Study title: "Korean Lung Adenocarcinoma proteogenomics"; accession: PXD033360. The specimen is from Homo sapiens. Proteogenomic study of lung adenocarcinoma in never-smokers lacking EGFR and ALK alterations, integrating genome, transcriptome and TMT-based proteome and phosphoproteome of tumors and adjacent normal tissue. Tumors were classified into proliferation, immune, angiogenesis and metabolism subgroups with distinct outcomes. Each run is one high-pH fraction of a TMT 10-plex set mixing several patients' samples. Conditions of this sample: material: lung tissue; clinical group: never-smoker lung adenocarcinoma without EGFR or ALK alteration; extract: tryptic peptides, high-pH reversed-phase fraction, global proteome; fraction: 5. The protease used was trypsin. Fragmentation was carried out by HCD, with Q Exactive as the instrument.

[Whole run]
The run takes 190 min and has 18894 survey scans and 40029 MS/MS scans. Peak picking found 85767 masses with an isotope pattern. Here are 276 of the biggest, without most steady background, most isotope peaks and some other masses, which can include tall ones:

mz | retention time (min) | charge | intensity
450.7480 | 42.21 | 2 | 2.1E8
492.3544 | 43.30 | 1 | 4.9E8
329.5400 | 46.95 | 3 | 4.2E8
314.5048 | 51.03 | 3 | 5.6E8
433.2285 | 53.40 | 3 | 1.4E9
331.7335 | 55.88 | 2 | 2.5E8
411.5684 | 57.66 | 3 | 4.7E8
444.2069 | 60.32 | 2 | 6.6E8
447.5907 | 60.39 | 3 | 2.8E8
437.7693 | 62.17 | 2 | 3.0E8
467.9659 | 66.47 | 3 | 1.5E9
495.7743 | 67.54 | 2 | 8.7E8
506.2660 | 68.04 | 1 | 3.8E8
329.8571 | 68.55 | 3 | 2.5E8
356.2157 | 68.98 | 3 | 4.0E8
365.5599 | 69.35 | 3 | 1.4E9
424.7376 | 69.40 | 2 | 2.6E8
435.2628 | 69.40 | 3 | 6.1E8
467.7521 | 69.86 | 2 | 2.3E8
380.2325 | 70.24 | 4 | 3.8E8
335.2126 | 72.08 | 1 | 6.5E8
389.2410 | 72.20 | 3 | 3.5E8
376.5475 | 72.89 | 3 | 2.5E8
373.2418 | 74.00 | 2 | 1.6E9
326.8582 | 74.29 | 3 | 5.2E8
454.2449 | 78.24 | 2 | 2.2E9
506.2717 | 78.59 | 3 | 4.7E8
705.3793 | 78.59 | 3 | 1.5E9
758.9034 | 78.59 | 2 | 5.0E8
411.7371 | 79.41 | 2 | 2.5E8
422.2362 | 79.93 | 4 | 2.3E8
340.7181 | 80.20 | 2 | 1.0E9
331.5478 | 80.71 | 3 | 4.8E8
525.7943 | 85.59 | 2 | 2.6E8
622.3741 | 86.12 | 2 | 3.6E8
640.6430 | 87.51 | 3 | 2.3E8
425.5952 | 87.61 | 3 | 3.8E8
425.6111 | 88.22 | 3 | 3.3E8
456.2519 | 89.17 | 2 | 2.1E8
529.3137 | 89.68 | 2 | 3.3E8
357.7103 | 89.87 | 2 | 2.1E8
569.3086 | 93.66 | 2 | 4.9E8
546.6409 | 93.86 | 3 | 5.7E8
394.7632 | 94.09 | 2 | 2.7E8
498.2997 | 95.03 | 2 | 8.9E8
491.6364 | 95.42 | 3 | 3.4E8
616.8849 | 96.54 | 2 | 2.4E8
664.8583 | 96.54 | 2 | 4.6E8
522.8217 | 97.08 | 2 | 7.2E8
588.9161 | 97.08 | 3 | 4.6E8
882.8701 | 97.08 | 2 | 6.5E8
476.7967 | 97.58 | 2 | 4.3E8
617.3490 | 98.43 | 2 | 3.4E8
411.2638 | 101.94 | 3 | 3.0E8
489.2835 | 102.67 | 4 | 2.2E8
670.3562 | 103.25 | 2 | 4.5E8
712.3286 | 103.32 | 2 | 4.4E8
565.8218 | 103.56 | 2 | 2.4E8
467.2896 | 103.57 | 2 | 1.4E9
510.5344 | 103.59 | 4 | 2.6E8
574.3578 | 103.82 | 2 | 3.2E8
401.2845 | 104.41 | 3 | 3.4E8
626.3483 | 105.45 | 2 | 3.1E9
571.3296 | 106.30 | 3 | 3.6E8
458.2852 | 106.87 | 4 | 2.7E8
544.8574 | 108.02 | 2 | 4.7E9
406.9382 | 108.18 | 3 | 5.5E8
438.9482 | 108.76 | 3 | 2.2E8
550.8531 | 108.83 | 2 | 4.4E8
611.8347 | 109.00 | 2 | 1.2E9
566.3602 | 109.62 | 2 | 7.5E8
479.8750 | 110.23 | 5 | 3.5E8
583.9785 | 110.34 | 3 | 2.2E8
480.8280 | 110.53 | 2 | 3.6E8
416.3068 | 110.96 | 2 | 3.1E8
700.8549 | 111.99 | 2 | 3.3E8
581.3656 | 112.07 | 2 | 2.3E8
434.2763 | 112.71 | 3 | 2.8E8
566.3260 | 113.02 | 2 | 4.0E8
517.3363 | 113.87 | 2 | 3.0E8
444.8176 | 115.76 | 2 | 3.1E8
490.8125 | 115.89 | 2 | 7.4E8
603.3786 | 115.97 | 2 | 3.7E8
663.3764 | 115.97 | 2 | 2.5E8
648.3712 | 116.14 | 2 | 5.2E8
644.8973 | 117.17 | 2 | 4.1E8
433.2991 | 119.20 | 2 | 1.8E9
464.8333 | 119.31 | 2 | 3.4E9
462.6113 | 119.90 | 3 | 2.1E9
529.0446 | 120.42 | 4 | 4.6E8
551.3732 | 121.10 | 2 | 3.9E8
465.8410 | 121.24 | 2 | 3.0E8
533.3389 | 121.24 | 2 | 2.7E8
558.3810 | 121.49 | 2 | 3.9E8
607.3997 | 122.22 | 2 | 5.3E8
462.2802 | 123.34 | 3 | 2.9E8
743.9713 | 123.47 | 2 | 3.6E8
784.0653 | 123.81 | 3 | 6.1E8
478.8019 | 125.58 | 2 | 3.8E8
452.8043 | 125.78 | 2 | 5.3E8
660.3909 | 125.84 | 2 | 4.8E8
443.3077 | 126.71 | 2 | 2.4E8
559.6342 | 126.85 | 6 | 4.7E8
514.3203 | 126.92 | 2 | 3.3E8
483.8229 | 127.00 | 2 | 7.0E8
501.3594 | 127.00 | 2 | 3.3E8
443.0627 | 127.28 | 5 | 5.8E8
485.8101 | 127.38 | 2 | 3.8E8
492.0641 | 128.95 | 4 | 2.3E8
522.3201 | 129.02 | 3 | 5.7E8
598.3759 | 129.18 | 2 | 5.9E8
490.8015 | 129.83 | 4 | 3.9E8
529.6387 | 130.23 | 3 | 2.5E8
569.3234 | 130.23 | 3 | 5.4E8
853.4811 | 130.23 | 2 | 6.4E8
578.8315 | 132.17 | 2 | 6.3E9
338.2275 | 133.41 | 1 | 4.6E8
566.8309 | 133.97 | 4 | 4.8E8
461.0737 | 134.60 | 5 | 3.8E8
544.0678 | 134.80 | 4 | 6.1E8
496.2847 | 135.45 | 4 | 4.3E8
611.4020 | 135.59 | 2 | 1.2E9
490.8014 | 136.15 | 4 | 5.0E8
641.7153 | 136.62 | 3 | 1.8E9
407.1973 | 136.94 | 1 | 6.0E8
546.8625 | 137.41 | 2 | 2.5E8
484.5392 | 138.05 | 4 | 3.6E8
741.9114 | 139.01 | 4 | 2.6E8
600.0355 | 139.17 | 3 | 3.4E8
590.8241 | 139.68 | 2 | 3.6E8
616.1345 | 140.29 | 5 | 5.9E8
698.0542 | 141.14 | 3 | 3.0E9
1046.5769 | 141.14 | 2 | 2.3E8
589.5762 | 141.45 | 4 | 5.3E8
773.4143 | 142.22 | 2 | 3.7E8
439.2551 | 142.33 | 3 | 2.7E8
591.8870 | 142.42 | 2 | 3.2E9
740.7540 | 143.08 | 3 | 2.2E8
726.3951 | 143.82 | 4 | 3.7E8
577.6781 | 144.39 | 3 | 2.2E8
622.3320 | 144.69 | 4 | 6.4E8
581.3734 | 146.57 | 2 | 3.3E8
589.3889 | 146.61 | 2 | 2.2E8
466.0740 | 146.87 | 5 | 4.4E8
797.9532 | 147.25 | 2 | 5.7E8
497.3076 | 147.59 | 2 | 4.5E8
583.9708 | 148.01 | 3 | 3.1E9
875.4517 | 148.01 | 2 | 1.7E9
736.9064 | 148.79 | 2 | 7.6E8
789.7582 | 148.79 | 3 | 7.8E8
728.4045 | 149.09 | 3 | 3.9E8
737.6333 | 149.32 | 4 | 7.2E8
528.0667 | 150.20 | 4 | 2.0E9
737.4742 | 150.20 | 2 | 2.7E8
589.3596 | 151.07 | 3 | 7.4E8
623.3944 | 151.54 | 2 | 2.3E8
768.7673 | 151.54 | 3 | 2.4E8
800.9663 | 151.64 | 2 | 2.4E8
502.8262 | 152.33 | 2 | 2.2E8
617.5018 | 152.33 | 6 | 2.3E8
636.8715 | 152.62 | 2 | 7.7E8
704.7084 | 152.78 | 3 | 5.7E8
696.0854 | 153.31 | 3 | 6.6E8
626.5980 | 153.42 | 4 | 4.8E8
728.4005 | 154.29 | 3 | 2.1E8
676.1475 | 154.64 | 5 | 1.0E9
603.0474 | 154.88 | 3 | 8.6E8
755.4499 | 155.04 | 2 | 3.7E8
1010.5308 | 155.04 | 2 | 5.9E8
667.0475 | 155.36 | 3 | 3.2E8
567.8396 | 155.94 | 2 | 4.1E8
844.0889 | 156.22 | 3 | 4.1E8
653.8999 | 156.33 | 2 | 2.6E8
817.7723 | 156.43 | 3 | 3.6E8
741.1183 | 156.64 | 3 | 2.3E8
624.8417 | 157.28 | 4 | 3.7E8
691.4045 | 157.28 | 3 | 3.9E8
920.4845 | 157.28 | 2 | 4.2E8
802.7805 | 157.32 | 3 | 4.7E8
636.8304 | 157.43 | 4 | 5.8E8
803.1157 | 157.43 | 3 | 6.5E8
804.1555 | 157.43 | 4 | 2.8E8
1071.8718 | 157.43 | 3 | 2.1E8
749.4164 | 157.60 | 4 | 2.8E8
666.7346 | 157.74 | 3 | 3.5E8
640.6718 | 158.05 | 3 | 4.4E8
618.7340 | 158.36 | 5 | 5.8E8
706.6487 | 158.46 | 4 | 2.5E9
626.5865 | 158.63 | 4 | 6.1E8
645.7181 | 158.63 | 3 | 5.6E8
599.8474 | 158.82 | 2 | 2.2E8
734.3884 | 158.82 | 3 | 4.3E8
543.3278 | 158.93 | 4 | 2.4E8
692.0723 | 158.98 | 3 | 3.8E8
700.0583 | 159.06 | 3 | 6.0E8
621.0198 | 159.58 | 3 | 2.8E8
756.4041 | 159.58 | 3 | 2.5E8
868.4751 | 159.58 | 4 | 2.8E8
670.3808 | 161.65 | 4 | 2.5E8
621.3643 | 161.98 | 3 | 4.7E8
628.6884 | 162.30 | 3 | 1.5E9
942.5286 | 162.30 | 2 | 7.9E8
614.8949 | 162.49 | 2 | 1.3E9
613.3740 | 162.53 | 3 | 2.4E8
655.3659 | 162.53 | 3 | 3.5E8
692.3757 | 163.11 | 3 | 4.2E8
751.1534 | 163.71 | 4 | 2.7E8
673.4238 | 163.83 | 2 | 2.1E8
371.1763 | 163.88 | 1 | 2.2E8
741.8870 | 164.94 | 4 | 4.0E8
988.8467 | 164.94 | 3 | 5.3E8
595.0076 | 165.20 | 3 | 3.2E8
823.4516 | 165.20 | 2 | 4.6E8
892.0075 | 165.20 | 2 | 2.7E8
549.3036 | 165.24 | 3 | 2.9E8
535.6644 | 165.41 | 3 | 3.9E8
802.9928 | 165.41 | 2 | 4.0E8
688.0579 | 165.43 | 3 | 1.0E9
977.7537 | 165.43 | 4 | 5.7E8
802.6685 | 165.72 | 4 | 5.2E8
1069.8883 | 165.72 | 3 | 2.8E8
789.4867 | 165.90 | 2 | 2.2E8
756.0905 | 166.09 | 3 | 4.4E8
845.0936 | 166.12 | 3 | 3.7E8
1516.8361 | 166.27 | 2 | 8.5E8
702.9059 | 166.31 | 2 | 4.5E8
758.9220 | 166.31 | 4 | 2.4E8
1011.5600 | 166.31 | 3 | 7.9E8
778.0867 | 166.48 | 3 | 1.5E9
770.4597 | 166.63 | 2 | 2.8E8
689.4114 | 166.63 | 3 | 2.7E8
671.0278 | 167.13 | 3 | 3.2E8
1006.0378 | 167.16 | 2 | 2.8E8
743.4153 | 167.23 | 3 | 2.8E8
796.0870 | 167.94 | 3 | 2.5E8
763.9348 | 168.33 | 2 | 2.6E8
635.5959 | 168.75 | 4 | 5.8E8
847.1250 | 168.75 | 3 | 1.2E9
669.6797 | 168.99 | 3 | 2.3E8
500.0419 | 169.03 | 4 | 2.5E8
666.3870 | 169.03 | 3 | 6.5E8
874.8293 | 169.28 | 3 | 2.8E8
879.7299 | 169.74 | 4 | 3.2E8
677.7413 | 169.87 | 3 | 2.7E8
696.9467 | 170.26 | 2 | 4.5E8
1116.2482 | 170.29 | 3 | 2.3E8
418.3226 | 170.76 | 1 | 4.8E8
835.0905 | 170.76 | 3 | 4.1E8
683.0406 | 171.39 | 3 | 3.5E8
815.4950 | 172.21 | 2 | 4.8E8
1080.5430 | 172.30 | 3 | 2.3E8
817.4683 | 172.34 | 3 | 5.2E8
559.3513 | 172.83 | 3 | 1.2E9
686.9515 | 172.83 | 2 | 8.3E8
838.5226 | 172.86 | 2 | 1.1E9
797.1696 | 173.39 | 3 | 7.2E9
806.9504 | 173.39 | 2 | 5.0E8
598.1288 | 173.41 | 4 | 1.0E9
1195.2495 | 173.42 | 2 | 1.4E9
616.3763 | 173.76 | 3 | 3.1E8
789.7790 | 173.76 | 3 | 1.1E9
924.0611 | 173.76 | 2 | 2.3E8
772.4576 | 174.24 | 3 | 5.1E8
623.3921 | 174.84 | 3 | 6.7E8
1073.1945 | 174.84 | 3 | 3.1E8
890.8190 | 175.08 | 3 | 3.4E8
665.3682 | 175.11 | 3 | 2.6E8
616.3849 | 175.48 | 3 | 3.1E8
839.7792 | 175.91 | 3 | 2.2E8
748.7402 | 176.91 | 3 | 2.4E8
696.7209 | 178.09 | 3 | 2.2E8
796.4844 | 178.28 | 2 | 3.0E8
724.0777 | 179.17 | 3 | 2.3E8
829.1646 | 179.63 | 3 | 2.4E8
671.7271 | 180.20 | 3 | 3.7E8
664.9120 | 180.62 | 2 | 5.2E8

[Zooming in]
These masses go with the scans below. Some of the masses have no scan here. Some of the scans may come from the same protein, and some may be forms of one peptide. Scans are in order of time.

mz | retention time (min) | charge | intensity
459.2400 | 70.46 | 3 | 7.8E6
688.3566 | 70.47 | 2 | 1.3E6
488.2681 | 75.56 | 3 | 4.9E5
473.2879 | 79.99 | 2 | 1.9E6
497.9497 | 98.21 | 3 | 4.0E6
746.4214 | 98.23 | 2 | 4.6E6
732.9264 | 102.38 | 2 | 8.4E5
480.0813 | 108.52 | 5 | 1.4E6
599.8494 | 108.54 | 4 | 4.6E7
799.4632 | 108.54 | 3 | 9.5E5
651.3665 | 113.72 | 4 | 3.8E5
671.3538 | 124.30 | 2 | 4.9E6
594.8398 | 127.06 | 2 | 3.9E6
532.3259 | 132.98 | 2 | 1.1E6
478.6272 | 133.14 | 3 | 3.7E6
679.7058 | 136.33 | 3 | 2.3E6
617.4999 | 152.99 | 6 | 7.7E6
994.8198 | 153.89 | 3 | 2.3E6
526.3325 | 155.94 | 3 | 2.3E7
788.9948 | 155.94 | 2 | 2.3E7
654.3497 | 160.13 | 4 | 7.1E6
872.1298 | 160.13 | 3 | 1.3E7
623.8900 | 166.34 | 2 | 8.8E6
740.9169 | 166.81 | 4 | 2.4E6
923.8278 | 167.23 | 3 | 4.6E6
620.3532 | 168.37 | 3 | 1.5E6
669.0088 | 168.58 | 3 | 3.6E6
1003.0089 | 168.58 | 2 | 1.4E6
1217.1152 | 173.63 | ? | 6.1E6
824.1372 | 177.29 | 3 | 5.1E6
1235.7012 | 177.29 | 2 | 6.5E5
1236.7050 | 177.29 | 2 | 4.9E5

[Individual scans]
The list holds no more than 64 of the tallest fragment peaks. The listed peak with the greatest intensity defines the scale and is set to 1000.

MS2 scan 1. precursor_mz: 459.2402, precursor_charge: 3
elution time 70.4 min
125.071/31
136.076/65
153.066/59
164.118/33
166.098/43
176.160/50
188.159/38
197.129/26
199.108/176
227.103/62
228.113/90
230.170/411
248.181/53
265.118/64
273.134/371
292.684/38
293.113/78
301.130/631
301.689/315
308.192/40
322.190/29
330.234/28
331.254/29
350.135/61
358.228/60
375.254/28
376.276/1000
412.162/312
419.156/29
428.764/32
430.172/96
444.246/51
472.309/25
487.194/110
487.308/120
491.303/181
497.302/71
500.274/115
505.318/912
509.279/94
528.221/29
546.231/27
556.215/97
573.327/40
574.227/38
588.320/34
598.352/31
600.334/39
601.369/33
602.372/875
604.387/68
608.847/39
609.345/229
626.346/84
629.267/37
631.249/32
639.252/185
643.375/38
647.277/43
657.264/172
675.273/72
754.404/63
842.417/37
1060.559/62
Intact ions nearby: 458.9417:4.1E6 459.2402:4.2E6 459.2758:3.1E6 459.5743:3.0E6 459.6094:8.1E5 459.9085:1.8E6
Peptide call: HYEGSTVPEK(tmt) 0.99
Annotation:
- 376.276: y1
- 505.318: y2
- 602.372: y3
- 301.689: y3++
- 301.130: b2
- 430.172: b3
- 487.194: b4
- 574.227: b5
- 675.273: b6
- 487.308: y2-H2O
- 292.684: y3-H2O++
- 412.162: b3-H2O
- 556.215: b5-H2O
- 657.264: b6-H2O
- 273.134: a2
- 546.231: a5
- 647.277: a6
- 197.129: int(VP)
- 199.108: int(PE-CO)
- 227.103: int(PE)
- 265.118: int(YE-CO)
- 293.113: int(YE)
- 350.135: int(YEG)
- 136.076: immonium Y
- 230.170: tag ion

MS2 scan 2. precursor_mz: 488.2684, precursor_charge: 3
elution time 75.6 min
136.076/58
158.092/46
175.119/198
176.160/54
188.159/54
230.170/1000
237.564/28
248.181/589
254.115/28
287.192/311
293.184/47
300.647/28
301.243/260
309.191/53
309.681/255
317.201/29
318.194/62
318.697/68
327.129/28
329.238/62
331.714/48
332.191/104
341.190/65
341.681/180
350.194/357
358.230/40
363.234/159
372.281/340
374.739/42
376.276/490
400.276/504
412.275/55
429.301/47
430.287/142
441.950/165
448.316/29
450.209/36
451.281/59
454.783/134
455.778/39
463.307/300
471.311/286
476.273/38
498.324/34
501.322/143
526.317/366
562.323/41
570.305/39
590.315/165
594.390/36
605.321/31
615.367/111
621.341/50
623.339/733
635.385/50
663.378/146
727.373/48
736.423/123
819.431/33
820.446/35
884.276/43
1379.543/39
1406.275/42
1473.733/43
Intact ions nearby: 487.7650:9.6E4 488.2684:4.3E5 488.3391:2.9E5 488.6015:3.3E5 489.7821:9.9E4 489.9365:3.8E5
Peptide call: (tmt)-VM(ox)NHIC(cam)SK(tmt) 0.99
Annotation:
- 376.276: y1
- 463.307: y2
- 623.339: y3
- 736.423: y4
- 329.238: b1
- 476.273: b2
- 590.315: b3
- 727.373: b4
- 605.321: y3-H2O
- 412.275: b2-CH4SO
- 526.317: b3-CH4SO
- 663.378: b4-CH4SO
- 301.243: a1
- 562.323: a3
- 230.170: tag ion

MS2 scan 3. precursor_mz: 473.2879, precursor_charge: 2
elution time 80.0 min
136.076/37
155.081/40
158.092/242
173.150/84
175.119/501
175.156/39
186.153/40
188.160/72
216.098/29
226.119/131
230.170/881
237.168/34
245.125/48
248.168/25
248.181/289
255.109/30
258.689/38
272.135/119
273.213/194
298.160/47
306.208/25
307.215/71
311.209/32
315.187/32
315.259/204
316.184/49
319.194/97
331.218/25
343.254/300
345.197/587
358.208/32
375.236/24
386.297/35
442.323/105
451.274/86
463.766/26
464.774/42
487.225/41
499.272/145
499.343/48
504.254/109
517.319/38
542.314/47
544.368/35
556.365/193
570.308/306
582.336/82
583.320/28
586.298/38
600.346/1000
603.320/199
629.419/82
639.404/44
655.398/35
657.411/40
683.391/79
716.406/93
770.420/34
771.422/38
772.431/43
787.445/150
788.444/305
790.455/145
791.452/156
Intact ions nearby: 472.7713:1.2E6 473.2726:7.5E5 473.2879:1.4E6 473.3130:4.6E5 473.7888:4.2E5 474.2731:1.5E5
Peptide call: (tmt)-LVGGTNR 0.85
Annotation:
- 175.119: y1
- 504.254: y5
- 603.320: y6
- 343.254: b1
- 442.323: b2
- 499.343: b3
- 556.365: b4
- 657.411: b5
- 158.092: y1-NH3
- 272.135: y2-NH3
- 487.225: y5-NH3
- 586.298: y6-NH3
- 639.404: b5-H2O
- 315.259: a1
- 629.419: a5
- 464.774: precursor-NH3++
- 216.098: int(GGT)
- 230.170: tag ion

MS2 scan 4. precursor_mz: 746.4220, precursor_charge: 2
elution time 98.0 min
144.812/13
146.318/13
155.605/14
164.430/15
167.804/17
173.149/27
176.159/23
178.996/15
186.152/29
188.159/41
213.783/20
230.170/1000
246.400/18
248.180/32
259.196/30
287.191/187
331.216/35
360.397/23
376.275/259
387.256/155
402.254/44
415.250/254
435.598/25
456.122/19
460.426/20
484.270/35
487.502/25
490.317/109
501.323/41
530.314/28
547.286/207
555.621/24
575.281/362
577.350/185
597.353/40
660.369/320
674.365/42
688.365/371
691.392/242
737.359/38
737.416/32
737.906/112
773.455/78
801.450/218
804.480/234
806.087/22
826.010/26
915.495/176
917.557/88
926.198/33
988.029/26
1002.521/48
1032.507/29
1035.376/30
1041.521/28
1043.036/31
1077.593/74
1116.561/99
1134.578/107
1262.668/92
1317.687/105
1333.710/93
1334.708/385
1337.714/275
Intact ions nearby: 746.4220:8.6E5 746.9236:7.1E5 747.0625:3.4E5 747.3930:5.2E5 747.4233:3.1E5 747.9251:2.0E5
Peptide call: (tmt)-GQC(cam)IINSNK(tmt) 0.99
Annotation:
- 376.275: y1
- 490.317: y2
- 577.350: y3
- 691.392: y4
- 804.480: y5
- 917.557: y6
- 1077.593: y7
- 287.191: b1
- 415.250: b2
- 575.281: b3
- 688.365: b4
- 801.450: b5
- 915.495: b6
- 1002.521: b7
- 1116.561: b8
- 674.365: y4-NH3
- 259.196: a1
- 387.256: a2
- 547.286: a3
- 660.369: a4
- 773.455: a5
- 737.416: precursor-H2O++
- 737.906: precursor-NH3++
- 230.170: tag ion

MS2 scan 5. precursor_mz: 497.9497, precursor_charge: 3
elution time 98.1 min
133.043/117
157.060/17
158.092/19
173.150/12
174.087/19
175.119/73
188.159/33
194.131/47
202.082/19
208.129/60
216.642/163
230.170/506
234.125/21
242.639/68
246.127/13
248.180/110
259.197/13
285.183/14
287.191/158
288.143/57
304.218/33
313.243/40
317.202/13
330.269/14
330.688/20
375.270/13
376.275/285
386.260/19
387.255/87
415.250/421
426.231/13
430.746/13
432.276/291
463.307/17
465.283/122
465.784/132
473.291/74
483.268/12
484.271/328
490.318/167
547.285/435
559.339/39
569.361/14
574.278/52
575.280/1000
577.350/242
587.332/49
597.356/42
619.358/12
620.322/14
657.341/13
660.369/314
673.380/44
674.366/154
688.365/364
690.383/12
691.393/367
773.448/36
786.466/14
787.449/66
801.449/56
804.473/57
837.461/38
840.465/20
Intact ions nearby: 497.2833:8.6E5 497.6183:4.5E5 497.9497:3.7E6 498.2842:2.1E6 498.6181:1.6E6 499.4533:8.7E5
Same neutral mass as scan 4, in a different charge state and at about the same time. Shared peaks include that scan's b3, b4, b5, y1, y2, y3, y4 and y5.
Peptide call: (tmt)-GQC(cam)IINSNK(tmt) 0.99
Annotation:
- 376.275: y1
- 490.318: y2
- 577.350: y3
- 691.393: y4
- 804.473: y5
- 287.191: b1
- 415.250: b2
- 575.280: b3
- 688.365: b4
- 801.449: b5
- 473.291: y2-NH3
- 559.339: y3-H2O
- 673.380: y4-H2O
- 674.366: y4-NH3
- 786.466: y5-H2O
- 787.449: y5-NH3
- 259.197: a1
- 387.255: a2
- 547.285: a3
- 660.369: a4
- 773.448: a5
- 174.087: int(NS-CO)
- 202.082: int(NS)
- 133.043: immonium C(cam)
- 230.170: tag ion

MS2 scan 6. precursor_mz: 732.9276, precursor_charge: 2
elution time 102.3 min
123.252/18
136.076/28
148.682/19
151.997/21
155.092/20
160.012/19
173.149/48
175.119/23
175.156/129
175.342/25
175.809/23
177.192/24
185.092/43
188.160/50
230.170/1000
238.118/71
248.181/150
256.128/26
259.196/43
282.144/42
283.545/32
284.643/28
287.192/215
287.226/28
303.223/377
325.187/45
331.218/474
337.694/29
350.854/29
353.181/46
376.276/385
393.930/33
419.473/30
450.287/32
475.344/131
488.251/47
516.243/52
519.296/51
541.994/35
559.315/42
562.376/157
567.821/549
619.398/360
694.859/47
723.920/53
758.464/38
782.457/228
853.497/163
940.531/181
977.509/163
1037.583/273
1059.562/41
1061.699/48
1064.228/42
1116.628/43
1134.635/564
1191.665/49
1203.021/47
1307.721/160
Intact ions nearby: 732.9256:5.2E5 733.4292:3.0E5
Peptide call: (tmt)-TPPSAYGSVK(tmt) 0.99
Annotation:
- 376.276: y1
- 475.344: y2
- 562.376: y3
- 619.398: y4
- 782.457: y5
- 853.497: y6
- 940.531: y7
- 1037.583: y8
- 519.296: y8++
- 1134.635: y9
- 567.821: y9++
- 331.218: b1
- 1116.628: y9-H2O
- 303.223: a1
- 723.920: precursor-H2O++
- 185.092: int(PS)
- 238.118: int(PSA-H2O)
- 256.128: int(PSA)
- 282.144: int(PPS)
- 353.181: int(PPSA)
- 516.243: int(PPSAY)
- 136.076: immonium Y
- 230.170: tag ion

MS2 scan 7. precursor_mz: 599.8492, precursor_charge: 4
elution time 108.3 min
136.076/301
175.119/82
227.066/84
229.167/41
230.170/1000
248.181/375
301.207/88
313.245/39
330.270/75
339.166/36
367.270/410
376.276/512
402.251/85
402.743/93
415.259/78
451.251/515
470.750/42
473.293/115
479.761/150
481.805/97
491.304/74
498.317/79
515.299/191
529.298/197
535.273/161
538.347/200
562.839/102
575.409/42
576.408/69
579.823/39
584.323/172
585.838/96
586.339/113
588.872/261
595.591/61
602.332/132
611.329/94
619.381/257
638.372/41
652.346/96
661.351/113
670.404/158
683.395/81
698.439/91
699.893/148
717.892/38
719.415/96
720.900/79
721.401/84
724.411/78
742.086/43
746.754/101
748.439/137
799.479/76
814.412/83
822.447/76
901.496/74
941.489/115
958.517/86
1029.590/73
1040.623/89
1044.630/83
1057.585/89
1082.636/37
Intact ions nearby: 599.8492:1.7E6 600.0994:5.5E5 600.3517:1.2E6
Peptide call: (tmt)-LRTEGDGVYTLNDK(tmt)K(tmt) 0.99
Annotation:
- 376.276: y1
- 367.270: y2++
- 481.805: y4++
- 538.347: y5++
- 588.872: y6++
- 670.404: y7++
- 901.496: b6
- 451.251: b6++
- 958.517: b7
- 479.761: b7++
- 1057.585: b8
- 529.298: b8++
- 661.351: b10++
- 717.892: b11++
- 473.293: y4-NH3++
- 941.489: b7-NH3
- 652.346: b10-H2O++
- 1029.590: a8
- 595.591: precursor-NH3++++
- 136.076: immonium Y
- 230.170: tag ion

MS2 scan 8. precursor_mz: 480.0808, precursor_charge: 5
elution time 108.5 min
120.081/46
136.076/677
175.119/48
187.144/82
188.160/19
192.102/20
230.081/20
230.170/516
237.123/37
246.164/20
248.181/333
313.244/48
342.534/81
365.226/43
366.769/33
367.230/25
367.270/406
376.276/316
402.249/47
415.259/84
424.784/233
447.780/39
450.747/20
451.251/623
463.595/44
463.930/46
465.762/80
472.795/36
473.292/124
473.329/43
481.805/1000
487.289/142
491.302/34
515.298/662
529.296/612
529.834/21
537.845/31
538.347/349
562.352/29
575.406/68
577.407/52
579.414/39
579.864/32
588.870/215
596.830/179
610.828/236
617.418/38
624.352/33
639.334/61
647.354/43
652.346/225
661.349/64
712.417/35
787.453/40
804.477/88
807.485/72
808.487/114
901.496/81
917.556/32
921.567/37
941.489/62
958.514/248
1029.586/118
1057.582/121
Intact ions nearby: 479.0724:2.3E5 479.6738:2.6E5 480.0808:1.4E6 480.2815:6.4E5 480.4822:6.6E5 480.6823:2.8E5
The same neutral mass as scan 7, at another charge and at about the same time. The peaks in common include scan 7's b8, b8++, b10++, y1, y2++, y4++, y5++ and y6++.
Peptide call: (tmt)-LRTEGDGVYTLNDK(tmt)K(tmt) 0.99
Annotation:
- 376.276: y1
- 367.270: y2++
- 424.784: y3++
- 481.805: y4++
- 538.347: y5++
- 588.870: y6++
- 365.226: b4++
- 901.496: b6
- 451.251: b6++
- 958.514: b7
- 1057.582: b8
- 529.296: b8++
- 610.828: b9++
- 661.349: b10++
- 472.795: y4-H2O++
- 473.292: y4-NH3++
- 529.834: y5-NH3++
- 579.864: y6-H2O++
- 712.417: b4-NH3
- 941.489: b7-NH3
- 652.346: b10-H2O++
- 1029.586: a8
- 136.076: immonium Y
- 230.170: tag ion

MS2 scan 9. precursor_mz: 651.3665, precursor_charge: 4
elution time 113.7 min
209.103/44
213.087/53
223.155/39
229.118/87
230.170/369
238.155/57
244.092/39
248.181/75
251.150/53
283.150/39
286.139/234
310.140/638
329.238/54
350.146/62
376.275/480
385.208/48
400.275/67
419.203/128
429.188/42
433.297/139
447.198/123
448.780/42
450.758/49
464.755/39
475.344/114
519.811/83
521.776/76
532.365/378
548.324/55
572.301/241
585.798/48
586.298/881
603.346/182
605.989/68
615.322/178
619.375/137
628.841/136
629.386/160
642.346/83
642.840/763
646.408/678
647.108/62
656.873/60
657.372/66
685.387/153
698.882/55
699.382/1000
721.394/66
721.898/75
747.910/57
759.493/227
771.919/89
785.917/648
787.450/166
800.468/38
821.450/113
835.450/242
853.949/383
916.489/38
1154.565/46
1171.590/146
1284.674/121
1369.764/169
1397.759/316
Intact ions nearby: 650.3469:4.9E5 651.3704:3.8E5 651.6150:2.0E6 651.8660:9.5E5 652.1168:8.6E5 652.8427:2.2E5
Peptide call: (tmt)-VANREENEILPPDHLNGVK(tmt) 0.99
Annotation:
- 376.275: y1
- 475.344: y2
- 532.365: y3
- 646.408: y4
- 759.493: y5
- 448.780: y6++
- 603.346: y9++
- 329.238: b1
- 400.275: b2
- 464.755: b6++
- 521.776: b7++
- 1171.590: b8
- 586.298: b8++
- 1284.674: b9
- 642.840: b9++
- 1397.759: b10
- 699.382: b10++
- 747.910: b11++
- 853.949: b13++
- 615.322: b14+++
- 629.386: y4-NH3
- 1154.565: b8-NH3
- 1369.764: a10
- 647.108: precursor-NH3++++
- 213.087: int(PD)
- 223.155: int(HL-CO)
- 244.092: int(EN)
- 251.150: int(HL)
- 310.140: int(PPD)
- 350.146: int(PDH)
- 447.198: int(PPDH)
- 230.170: tag ion

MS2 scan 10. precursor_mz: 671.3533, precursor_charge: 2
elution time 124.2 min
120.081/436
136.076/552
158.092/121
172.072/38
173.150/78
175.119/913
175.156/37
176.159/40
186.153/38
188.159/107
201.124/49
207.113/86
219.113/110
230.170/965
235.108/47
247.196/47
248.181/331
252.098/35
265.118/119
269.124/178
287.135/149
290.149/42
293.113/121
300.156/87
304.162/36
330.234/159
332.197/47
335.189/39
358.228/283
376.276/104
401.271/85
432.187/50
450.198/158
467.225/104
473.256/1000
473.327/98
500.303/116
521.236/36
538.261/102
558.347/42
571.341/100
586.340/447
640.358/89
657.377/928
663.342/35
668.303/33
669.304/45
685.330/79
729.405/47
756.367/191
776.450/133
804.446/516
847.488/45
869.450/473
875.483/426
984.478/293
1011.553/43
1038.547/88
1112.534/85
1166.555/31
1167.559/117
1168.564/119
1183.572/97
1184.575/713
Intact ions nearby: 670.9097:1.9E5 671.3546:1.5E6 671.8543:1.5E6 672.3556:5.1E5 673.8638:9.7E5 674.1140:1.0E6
Peptide call: (tmt)-QDIAFAYQ(deam)R 0.99
Annotation:
- 175.119: y1
- 304.162: y2
- 467.225: y3
- 538.261: y4
- 685.330: y5
- 756.367: y6
- 869.450: y7
- 984.478: y8
- 358.228: b1
- 473.256: b2
- 586.340: b3
- 657.377: b4
- 804.446: b5
- 875.483: b6
- 1038.547: b7
- 158.092: y1-NH3
- 287.135: y2-NH3
- 450.198: y3-NH3
- 521.236: y4-NH3
- 668.303: y5-NH3
- 330.234: a1
- 558.347: a3
- 776.450: a5
- 847.488: a6
- 207.113: int(AY-CO)
- 219.113: int(AF)
- 235.108: int(AY)
- 265.118: int(YQ(deam)-CO)
- 290.149: int(AFA)
- 293.113: int(YQ(deam))
- 300.156: int(DIA)
- 332.197: int(IAF)
- 120.081: immonium F
- 136.076: immonium Y
- 230.170: tag ion

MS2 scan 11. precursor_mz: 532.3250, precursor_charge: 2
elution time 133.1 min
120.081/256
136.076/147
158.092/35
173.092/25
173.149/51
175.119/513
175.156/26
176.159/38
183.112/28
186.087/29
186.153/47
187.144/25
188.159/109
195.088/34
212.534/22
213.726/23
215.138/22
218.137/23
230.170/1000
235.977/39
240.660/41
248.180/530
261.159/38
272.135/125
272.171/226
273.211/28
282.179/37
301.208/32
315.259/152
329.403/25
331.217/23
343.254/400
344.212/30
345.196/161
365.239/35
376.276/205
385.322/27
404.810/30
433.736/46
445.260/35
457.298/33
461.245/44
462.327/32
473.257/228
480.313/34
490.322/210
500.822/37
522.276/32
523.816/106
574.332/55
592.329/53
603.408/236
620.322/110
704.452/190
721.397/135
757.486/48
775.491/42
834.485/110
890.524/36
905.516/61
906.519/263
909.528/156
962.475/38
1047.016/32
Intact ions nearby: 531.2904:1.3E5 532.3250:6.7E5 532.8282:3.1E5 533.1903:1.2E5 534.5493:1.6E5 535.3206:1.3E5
Peptide call: (tmt)-LFLTANR 0.99
Annotation:
- 175.119: y1
- 461.245: y4
- 574.332: y5
- 721.397: y6
- 343.254: b1
- 490.322: b2
- 603.408: b3
- 704.452: b4
- 775.491: b5
- 158.092: y1-NH3
- 272.135: y2-NH3
- 757.486: b5-H2O
- 315.259: a1
- 462.327: a2
- 523.816: precursor-NH3++
- 120.081: immonium F
- 230.170: tag ion

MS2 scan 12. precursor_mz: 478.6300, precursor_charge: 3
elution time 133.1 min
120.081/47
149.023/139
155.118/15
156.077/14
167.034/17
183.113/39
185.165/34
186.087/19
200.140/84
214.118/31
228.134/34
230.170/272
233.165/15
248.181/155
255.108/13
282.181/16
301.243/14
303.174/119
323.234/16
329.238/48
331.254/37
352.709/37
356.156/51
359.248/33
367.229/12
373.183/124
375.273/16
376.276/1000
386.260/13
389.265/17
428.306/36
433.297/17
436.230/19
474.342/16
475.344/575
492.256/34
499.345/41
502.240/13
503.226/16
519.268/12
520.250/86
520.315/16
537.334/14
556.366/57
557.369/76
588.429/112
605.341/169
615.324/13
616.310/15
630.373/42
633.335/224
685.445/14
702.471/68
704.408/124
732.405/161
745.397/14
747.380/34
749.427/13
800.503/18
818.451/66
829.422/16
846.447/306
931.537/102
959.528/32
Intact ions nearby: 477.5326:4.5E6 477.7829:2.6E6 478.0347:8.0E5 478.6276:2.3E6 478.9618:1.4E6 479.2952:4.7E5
Peptide call: TDRFLVNLVK(tmt) 0.90
Annotation:
- 376.276: y1
- 475.344: y2
- 588.429: y3
- 702.471: y4
- 373.183: b3
- 520.250: b4
- 633.335: b5
- 732.405: b6
- 846.447: b7
- 959.528: b8
- 359.248: y1-NH3
- 685.445: y4-NH3
- 356.156: b3-NH3
- 502.240: b4-H2O
- 503.226: b4-NH3
- 615.324: b5-H2O
- 616.310: b5-NH3
- 829.422: b7-NH3
- 492.256: a4
- 605.341: a5
- 704.408: a6
- 818.451: a7
- 931.537: a8
- 200.140: int(NL-CO)
- 214.118: int(VN)
- 228.134: int(NL)
- 120.081: immonium F
- 230.170: tag ion

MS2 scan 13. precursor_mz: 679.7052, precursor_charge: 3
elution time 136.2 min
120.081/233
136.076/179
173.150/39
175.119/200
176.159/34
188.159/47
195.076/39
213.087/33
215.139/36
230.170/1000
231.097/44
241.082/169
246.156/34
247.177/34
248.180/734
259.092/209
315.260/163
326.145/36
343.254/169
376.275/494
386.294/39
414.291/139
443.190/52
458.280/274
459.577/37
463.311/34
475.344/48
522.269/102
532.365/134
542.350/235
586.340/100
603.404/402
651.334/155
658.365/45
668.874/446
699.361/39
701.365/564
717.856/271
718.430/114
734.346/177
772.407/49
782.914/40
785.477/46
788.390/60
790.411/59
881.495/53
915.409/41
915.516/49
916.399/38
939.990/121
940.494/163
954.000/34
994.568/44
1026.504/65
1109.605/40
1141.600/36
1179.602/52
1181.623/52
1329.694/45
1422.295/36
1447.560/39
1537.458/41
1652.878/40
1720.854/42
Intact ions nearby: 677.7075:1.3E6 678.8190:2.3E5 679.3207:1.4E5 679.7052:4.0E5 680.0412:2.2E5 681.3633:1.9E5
Peptide call: (tmt)-IDQDARDLYDAGVK(tmt) 0.99
Annotation:
- 376.275: y1
- 475.344: y2
- 532.365: y3
- 603.404: y4
- 718.430: y5
- 881.495: y6
- 994.568: y7
- 1109.605: y8
- 668.874: y10++
- 790.411: y12++
- 343.254: b1
- 458.280: b2
- 586.340: b3
- 701.365: b4
- 772.407: b5
- 522.269: b7++
- 717.856: b10++
- 1026.504: b7-NH3
- 651.334: b9-H2O++
- 315.260: a1
- 136.076: immonium Y
- 230.170: tag ion

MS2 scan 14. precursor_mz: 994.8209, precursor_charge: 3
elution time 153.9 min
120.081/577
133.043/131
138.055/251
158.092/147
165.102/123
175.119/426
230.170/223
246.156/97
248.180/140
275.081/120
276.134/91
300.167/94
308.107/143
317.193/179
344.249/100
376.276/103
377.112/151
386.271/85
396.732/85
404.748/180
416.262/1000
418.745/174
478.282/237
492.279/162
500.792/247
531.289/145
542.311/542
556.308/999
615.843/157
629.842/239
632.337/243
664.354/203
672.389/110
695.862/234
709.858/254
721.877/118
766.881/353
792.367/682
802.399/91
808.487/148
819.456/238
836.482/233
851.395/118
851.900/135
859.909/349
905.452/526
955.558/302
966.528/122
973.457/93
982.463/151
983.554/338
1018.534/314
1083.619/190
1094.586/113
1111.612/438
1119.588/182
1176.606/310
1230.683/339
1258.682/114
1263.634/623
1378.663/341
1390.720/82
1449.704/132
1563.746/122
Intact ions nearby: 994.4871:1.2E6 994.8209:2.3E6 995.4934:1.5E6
Peptide call: (tmt)-RTTTFFQFC(cam)NADSGTLLC(cam)TDVAAR with an M+1 precursor 0.99
Annotation:
- 175.119: y1
- 246.156: y2
- 317.193: y3
- 416.262: y4
- 531.289: y5
- 632.337: y6
- 792.367: y7
- 905.452: y8
- 1018.534: y9
- 1119.588: y10
- 1176.606: y11
- 1263.634: y12
- 1378.663: y13
- 1449.704: y14
- 1563.746: y15
- 386.271: b1
- 836.482: b5
- 418.745: b5++
- 983.554: b6
- 492.279: b6++
- 1111.612: b7
- 556.308: b7++
- 1258.682: b8
- 629.842: b8++
- 709.858: b9++
- 766.881: b10++
- 802.399: b11++
- 859.909: b12++
- 982.463: b15++
- 158.092: y1-NH3
- 300.167: y3-NH3
- 672.389: b4-NH3
- 819.456: b5-NH3
- 966.528: b6-NH3
- 1094.586: b7-NH3
- 851.395: b12-NH3++
- 973.457: b15-H2O++
- 808.487: a5
- 955.558: a6
- 1083.619: a7
- 1230.683: a8
- 275.081: int(C(cam)N)
- 276.134: int(FQ)
- 308.107: int(FC(cam))
- 377.112: int(C(cam)TD)
- 120.081: immonium F
- 133.043: immonium C(cam)
- 230.170: tag ion
- 851.900: b12-NH3++ 13C

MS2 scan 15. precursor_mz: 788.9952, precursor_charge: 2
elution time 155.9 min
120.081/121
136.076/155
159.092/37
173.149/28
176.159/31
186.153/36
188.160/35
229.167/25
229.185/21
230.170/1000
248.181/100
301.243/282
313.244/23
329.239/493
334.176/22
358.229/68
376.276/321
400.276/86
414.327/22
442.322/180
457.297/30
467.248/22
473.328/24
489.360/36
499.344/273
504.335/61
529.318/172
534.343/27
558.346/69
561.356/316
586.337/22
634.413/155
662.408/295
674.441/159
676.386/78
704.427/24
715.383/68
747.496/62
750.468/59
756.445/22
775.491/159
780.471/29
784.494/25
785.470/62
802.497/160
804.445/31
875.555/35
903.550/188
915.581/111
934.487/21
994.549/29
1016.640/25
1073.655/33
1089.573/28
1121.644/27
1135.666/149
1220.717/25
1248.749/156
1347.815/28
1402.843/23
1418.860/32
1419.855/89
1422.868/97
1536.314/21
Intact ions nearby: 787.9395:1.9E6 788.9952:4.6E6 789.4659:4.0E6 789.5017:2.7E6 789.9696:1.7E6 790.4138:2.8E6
Peptide call: (tmt)-VLGYIQLGQK(tmt) 0.99
Annotation:
- 376.276: y1
- 504.335: y2
- 561.356: y3
- 674.441: y4
- 802.497: y5
- 915.581: y6
- 1135.666: y8
- 1248.749: y9
- 329.239: b1
- 442.322: b2
- 499.344: b3
- 662.408: b4
- 775.491: b5
- 903.550: b6
- 1016.640: b7
- 1073.655: b8
- 785.470: y5-NH3
- 301.243: a1
- 414.327: a2
- 634.413: a4
- 747.496: a5
- 875.555: a6
- 334.176: int(LGY)
- 136.076: immonium Y
- 230.170: tag ion
Further peaks fit a co-eluting peptide: (tmt)-QVEEIFNLK(tmt) (2+), giving b2 457.297, y2 489.360, b3 586.337, b4 715.383, y4 750.468, b7 1089.573, y7 1121.644, y8 1220.717

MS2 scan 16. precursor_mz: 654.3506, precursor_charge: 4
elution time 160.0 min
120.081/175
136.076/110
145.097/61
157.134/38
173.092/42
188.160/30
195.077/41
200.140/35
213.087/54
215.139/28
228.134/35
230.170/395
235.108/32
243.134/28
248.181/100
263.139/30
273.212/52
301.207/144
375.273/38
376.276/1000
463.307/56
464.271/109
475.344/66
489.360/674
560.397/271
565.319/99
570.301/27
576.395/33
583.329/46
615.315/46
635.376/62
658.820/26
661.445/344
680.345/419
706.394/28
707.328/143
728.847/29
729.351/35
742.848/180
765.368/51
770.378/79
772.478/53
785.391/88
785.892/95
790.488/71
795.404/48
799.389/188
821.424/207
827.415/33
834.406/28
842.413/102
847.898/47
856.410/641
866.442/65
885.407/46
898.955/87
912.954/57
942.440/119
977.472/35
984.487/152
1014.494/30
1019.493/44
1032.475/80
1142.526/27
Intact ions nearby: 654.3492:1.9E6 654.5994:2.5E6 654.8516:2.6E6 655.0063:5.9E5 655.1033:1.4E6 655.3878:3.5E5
Peptide call: (tmt)-AYTN(deam)FDAERDALNIETAIK(tmt) 0.99
Annotation:
- 376.276: y1
- 489.360: y2
- 560.397: y3
- 661.445: y4
- 790.488: y5
- 301.207: b1
- 464.271: b2
- 565.319: b3
- 680.345: b4
- 827.415: b5
- 942.440: b6
- 1142.526: b8
- 707.328: b10++
- 742.848: b11++
- 799.389: b12++
- 856.410: b13++
- 912.954: b14++
- 977.472: b15++
- 772.478: y5-H2O
- 847.898: b13-NH3++
- 1019.493: b16-NH3++
- 273.212: a1
- 145.097: int(TA-CO)
- 173.092: int(TA)
- 200.140: int(LN-CO)
- 215.139: int(IE-CO)
- 228.134: int(LN)
- 243.134: int(IE)
- 120.081: immonium F
- 136.076: immonium Y
- 230.170: tag ion

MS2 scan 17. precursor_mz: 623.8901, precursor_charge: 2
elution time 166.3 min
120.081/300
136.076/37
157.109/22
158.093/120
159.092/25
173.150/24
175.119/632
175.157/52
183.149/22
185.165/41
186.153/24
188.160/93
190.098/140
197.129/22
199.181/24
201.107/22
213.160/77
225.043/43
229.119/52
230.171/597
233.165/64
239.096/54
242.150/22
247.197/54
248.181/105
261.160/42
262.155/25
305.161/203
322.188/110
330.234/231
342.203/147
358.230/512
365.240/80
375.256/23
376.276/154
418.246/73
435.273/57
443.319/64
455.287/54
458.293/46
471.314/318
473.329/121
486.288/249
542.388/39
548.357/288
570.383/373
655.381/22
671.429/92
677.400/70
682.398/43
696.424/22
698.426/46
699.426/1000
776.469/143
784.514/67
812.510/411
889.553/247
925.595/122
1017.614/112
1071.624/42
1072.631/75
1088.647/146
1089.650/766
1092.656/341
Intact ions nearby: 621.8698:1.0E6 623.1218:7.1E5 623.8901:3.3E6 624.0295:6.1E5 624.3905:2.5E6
Peptide call: (tmt)-QLVEILFR 0.99
Annotation:
- 175.119: y1
- 322.188: y2
- 435.273: y3
- 548.357: y4
- 677.400: y5
- 776.469: y6
- 889.553: y7
- 358.230: b1
- 471.314: b2
- 570.383: b3
- 699.426: b4
- 812.510: b5
- 925.595: b6
- 157.109: y1-H2O
- 158.093: y1-NH3
- 305.161: y2-NH3
- 418.246: y3-NH3
- 682.398: b4-NH3
- 330.234: a1
- 443.319: a2
- 542.388: a3
- 671.429: a4
- 784.514: a5
- 185.165: int(LV-CO)
- 213.160: int(LV)
- 229.119: int(VE)
- 233.165: int(LF-CO)
- 261.160: int(LF)
- 342.203: int(LVE)
- 455.287: int(LVEI)
- 120.081: immonium F
- 230.171: tag ion

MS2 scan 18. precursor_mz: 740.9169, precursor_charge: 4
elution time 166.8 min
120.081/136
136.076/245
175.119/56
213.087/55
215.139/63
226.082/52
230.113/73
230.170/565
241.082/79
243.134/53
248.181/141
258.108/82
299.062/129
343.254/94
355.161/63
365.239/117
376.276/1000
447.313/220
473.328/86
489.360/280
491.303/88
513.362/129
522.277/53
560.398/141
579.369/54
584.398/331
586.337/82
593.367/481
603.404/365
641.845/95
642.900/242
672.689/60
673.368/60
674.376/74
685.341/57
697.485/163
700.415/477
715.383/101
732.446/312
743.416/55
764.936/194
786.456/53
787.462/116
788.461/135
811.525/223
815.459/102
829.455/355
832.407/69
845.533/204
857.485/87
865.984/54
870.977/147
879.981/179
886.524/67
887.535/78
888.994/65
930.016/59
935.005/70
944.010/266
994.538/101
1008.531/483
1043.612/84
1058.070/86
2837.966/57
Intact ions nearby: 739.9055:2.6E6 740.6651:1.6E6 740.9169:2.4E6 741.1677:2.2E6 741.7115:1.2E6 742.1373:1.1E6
Peptide call: (tmt)-LNEELK(tmt)VDEETQEVLENLK(tmt) with an M+1 precursor 0.99
Annotation:
- 376.276: y1
- 489.360: y2
- 603.404: y3
- 732.446: y4
- 845.533: y5
- 343.254: b1
- 586.337: b3
- 715.383: b4
- 593.367: b6++
- 642.900: b7++
- 700.415: b8++
- 764.936: b9++
- 829.455: b10++
- 879.981: b11++
- 944.010: b12++
- 1008.531: b13++
- 1058.070: b14++
- 870.977: b11-H2O++
- 935.005: b12-H2O++
- 215.139: int(EL-CO)
- 230.113: int(TQ)
- 243.134: int(EL)
- 258.108: int(QE)
- 230.170: tag ion

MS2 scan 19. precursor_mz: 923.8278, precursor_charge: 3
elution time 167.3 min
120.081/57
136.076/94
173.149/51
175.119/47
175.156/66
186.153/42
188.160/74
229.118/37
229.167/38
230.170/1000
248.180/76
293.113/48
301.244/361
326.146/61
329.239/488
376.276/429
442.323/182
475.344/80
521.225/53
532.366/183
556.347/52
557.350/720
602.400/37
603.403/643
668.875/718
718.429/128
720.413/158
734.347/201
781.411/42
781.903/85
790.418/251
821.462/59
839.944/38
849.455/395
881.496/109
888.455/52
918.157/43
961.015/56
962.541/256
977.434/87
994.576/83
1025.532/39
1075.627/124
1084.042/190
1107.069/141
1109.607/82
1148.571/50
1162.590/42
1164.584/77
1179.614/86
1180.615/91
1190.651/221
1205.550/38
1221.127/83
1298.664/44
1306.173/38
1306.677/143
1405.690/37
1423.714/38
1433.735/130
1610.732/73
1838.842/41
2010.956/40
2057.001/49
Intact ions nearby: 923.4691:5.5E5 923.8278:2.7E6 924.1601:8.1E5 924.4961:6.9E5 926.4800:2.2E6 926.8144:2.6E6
Relative to scan 13, the neutral mass is about 732.37 Da heavier. Recurring here: that scan's y3, y4, y5, y6, y7, y8, y10++ and y12++. Shifted by that mass, divided by the ion's charge: that scan's b1 to 1075.627 (b7 here), b2 to 1190.651 (b8 here), b4 to 1433.735 (b10 here), b7++ to 888.455 (b13++ here), b10++ to 1084.042 (b16++ here).
Peptide call: (tmt)-VIDYELIDQDARDLYDAGVK(tmt) 0.99
Annotation:
- 376.276: y1
- 475.344: y2
- 532.366: y3
- 603.403: y4
- 718.429: y5
- 881.496: y6
- 994.576: y7
- 1109.607: y8
- 668.875: y10++
- 790.418: y12++
- 961.015: y15++
- 1025.532: y16++
- 1107.069: y17++
- 1164.584: y18++
- 1221.127: y19++
- 329.239: b1
- 442.323: b2
- 557.350: b3
- 720.413: b4
- 849.455: b5
- 962.541: b6
- 1075.627: b7
- 1190.651: b8
- 1433.735: b10
- 888.455: b13++
- 1084.042: b16++
- 781.411: y12-H2O++
- 781.903: y12-NH3++
- 301.244: a1
- 821.462: a5
- 918.157: precursor-NH3+++
- 229.118: int(ID)
- 293.113: int(YE)
- 521.225: int(IDYE)
- 136.076: immonium Y
- 230.170: tag ion

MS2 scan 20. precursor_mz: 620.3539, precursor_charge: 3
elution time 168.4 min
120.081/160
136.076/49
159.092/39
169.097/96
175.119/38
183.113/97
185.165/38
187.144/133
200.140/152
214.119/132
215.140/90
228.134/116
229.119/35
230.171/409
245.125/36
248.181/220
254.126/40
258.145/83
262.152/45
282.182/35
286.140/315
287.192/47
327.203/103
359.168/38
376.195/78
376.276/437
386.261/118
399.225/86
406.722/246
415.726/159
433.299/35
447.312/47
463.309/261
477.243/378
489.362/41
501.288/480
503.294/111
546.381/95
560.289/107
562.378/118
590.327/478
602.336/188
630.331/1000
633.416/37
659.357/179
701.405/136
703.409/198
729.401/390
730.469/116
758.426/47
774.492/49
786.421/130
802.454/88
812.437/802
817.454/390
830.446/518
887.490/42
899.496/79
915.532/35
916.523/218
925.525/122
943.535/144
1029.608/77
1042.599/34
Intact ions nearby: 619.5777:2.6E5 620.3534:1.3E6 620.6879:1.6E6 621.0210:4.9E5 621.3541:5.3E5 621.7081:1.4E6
Peptide call: (tmt)-GVDEVTIVNILTNRS 0.99
Annotation:
- 262.152: y2
- 376.195: y3
- 477.243: y4
- 590.327: y5
- 703.409: y6
- 817.454: y7
- 916.523: y8
- 1029.608: y9
- 287.192: b1
- 386.261: b2
- 501.288: b3
- 630.331: b4
- 729.401: b5
- 830.446: b6
- 943.535: b7
- 1042.599: b8
- 245.125: y2-NH3
- 359.168: y3-NH3
- 899.496: y8-NH3
- 812.437: b6-H2O
- 925.525: b7-H2O
- 602.336: a4
- 701.405: a5
- 802.454: a6
- 915.532: a7
- 187.144: int(TI-CO)
- 200.140: int(NI-CO)
- 214.119: int(VN)
- 215.140: int(TI)
- 228.134: int(NI)
- 229.119: int(EV)
- 327.203: int(IVN)
- 230.171: tag ion

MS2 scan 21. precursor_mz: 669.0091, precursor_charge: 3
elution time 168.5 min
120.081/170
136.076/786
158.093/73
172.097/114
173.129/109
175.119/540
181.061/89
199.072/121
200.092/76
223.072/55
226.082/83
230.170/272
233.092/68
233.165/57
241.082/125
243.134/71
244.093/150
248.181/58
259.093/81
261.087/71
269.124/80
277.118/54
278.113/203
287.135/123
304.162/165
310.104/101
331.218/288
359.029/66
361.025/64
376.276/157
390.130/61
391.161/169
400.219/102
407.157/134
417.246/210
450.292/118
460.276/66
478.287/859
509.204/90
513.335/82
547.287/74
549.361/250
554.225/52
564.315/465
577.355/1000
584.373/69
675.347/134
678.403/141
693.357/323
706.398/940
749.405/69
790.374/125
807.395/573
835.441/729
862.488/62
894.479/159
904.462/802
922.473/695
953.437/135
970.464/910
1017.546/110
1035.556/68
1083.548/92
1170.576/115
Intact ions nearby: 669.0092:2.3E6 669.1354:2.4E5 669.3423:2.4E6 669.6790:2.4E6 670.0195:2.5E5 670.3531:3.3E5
Peptide call: (tmt)-TFVEESIYNEFLER 0.99
Annotation:
- 175.119: y1
- 304.162: y2
- 417.246: y3
- 564.315: y4
- 693.357: y5
- 807.395: y6
- 970.464: y7
- 1083.548: y8
- 1170.576: y9
- 331.218: b1
- 478.287: b2
- 577.355: b3
- 706.398: b4
- 835.441: b5
- 922.473: b6
- 1035.556: b7
- 158.093: y1-NH3
- 287.135: y2-NH3
- 400.219: y3-NH3
- 547.287: y4-NH3
- 675.347: y5-H2O
- 790.374: y6-NH3
- 953.437: y7-NH3
- 460.276: b2-H2O
- 904.462: b6-H2O
- 1017.546: b7-H2O
- 450.292: a2
- 549.361: a3
- 678.403: a4
- 894.479: a6
- 226.082: int(NE-H2O)
- 241.082: int(EE-H2O)
- 243.134: int(LE)
- 244.093: int(NE)
- 259.093: int(EE)
- 277.118: int(EF)
- 278.113: int(YN)
- 391.161: int(NEF)
- 407.157: int(YNE)
- 554.225: int(YNEF)
- 120.081: immonium F
- 136.076: immonium Y
- 230.170: tag ion

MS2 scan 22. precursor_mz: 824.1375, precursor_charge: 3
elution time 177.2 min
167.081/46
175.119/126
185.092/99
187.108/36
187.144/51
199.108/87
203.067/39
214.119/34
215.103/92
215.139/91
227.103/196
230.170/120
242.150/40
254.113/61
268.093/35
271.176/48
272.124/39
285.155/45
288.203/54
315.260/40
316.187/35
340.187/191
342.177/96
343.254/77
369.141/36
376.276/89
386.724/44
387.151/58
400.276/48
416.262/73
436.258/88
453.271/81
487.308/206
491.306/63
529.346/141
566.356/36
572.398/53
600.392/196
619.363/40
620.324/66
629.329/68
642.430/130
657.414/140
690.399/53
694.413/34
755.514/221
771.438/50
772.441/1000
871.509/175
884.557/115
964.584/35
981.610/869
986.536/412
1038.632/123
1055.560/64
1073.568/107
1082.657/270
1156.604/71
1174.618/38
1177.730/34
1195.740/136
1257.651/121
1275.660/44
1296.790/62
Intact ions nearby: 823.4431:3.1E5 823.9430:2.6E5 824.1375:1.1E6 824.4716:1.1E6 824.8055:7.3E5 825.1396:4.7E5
Peptide call: (tmt)-LGSLGDVDSTTLTPELLLQIR 0.99
Annotation:
- 175.119: y1
- 288.203: y2
- 416.262: y3
- 529.346: y4
- 642.430: y5
- 755.514: y6
- 884.557: y7
- 981.610: y8
- 491.306: y8++
- 1082.657: y9
- 1195.740: y10
- 1296.790: y11
- 343.254: b1
- 400.276: b2
- 487.308: b3
- 600.392: b4
- 657.414: b5
- 772.441: b6
- 871.509: b7
- 986.536: b8
- 1073.568: b9
- 1174.618: b10
- 1275.660: b11
- 271.176: y2-NH3
- 964.584: y8-NH3
- 1177.730: y10-H2O
- 1055.560: b9-H2O
- 1156.604: b10-H2O
- 1257.651: b11-H2O
- 315.260: a1
- 572.398: a4
- 187.108: int(DV-CO)
- 187.144: int(TL-CO)
- 199.108: int(TP)
- 203.067: int(DS)
- 215.103: int(DV)
- 215.139: int(TL)
- 227.103: int(PE)
- 242.150: int(LQ)
- 272.124: int(GDV)
- 316.187: int(TTL)
- 340.187: int(PEL)
- 387.151: int(GDVD)
- 453.271: int(PELL)
- 566.356: int(PELLL)
- 694.413: int(PELLLQ)
- 230.170: tag ion

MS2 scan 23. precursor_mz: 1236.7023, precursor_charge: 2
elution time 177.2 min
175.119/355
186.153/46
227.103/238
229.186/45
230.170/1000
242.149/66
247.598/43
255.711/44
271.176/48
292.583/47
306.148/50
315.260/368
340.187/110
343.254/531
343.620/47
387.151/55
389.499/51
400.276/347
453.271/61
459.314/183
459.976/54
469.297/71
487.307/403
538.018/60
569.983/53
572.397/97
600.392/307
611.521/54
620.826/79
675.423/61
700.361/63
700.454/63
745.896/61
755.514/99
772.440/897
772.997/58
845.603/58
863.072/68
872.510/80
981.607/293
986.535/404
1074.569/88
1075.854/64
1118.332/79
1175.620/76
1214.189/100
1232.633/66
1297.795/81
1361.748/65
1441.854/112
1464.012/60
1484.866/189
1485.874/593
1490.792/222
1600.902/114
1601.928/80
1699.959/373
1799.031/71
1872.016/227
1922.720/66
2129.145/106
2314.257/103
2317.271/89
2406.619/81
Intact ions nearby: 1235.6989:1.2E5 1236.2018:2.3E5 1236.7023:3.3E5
Peptide call: (tmt)-LGSLGDVDSTTLTPELLLQIR with an M+2 precursor 0.90
Annotation:
- 175.119: y1
- 755.514: y6
- 981.607: y8
- 1484.866: y13
- 343.254: b1
- 400.276: b2
- 487.307: b3
- 600.392: b4
- 772.440: b6
- 986.535: b8
- 271.176: y2-NH3
- 469.297: b3-H2O
- 315.260: a1
- 459.314: a3
- 572.397: a4
- 227.103: int(PE)
- 242.149: int(LQ)
- 340.187: int(PEL)
- 387.151: int(GDVD)
- 453.271: int(PELL)
- 230.170: tag ion
- 1485.874: y13 13C

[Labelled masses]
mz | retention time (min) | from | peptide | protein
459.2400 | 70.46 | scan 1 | HYEGSTVPEK(tmt) | HP
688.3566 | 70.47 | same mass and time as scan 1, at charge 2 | HYEGSTVPEK(tmt) | HP
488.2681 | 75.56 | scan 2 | (tmt)-VM(ox)NHIC(cam)SK(tmt) | AFM
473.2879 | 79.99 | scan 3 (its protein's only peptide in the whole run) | (tmt)-LVGGTNR | CD163L1 (rests on one peptide)
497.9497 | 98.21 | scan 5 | (tmt)-GQC(cam)IINSNK(tmt) | AFM
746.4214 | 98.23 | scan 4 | (tmt)-GQC(cam)IINSNK(tmt) | AFM
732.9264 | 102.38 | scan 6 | (tmt)-TPPSAYGSVK(tmt) | ANXA2 (or a close relative)
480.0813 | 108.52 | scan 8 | (tmt)-LRTEGDGVYTLNDK(tmt)K(tmt) | HP (or a close relative)
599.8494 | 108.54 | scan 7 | (tmt)-LRTEGDGVYTLNDK(tmt)K(tmt) | HP (or a close relative)
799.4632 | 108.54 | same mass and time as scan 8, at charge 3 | (tmt)-LRTEGDGVYTLNDK(tmt)K(tmt) | HP (or a close relative)
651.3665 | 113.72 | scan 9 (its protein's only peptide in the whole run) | (tmt)-VANREENEILPPDHLNGVK(tmt) | SDF4 (rests on one peptide)
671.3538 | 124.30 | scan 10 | (tmt)-QDIAFAYQ(deam)R | ANXA2
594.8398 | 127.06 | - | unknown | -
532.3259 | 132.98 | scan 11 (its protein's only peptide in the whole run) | (tmt)-LFLTANR | FBXL4 (rests on one peptide)
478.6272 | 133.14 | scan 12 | TDRFLVNLVK(tmt) | AFM
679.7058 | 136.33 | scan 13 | (tmt)-IDQDARDLYDAGVK(tmt) | ANXA2
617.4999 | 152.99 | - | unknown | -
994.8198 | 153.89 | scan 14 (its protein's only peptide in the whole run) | (tmt)-RTTTFFQFC(cam)NADSGTLLC(cam)TDVAAR with an M+1 precursor | DDX18 (rests on one peptide)
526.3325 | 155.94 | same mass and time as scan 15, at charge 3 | (tmt)-VLGYIQLGQK(tmt) | ALDH1B1
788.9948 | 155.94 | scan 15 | (tmt)-VLGYIQLGQK(tmt) | ALDH1B1
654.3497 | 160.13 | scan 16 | (tmt)-AYTN(deam)FDAERDALNIETAIK(tmt) | ANXA2 (or a close relative)
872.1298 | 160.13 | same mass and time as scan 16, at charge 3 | (tmt)-AYTN(deam)FDAERDALNIETAIK(tmt) | ANXA2 (or a close relative)
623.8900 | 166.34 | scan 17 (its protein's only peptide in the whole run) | (tmt)-QLVEILFR | DDX60 (rests on one peptide)
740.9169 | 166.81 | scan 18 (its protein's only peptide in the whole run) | (tmt)-LNEELK(tmt)VDEETQEVLENLK(tmt) with an M+1 precursor | SDF4 (rests on one peptide)
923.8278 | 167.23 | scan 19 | (tmt)-VIDYELIDQDARDLYDAGVK(tmt) | ANXA2
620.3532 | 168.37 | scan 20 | (tmt)-GVDEVTIVNILTNRS | ANXA2
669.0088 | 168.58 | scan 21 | (tmt)-TFVEESIYNEFLER | ALDH1B1
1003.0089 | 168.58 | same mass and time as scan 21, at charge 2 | (tmt)-TFVEESIYNEFLER | ALDH1B1
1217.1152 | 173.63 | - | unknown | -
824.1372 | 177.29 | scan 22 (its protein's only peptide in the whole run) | (tmt)-LGSLGDVDSTTLTPELLLQIR | SCFD2 (rests on one peptide)
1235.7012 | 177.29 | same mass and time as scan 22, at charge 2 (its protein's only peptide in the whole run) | (tmt)-LGSLGDVDSTTLTPELLLQIR | SCFD2 (rests on one peptide)
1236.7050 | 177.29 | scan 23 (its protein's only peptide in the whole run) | (tmt)-LGSLGDVDSTTLTPELLLQIR with an M+2 precursor | SCFD2 (rests on one peptide)

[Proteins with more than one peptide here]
- Scans 1, 7 and 8: 2 peptides of Haptoglobin (HP, P00738). These scans cover residues 58-72 and 312-321 of its 406 residues. 1 of the peptides could also come from a close relative.
- Scans 2, 4, 5 and 12: 3 peptides of Afamin (AFM, P43652). These scans cover residues 284-291, 311-319 and 547-556 of its 599 residues.
- Scans 6, 10, 13, 16, 19 and 20: 6 peptides of Annexin A2 (ANXA2, P07355). These scans cover residues 19-47, 50-64, 69-77 and 185-204 of its 339 residues. 2 of the peptides could also come from a close relative.
- Scans 9 and 18: 2 peptides of 45 kDa calcium-binding protein (SDF4, Q9BRK5). These scans cover residues 48-66 and 183-201 of its 362 residues.
- Scans 15 and 21: 2 peptides of Aldehyde dehydrogenase X, mitochondrial (ALDH1B1, P30837). These scans cover residues 325-338 and 370-379 of its 517 residues.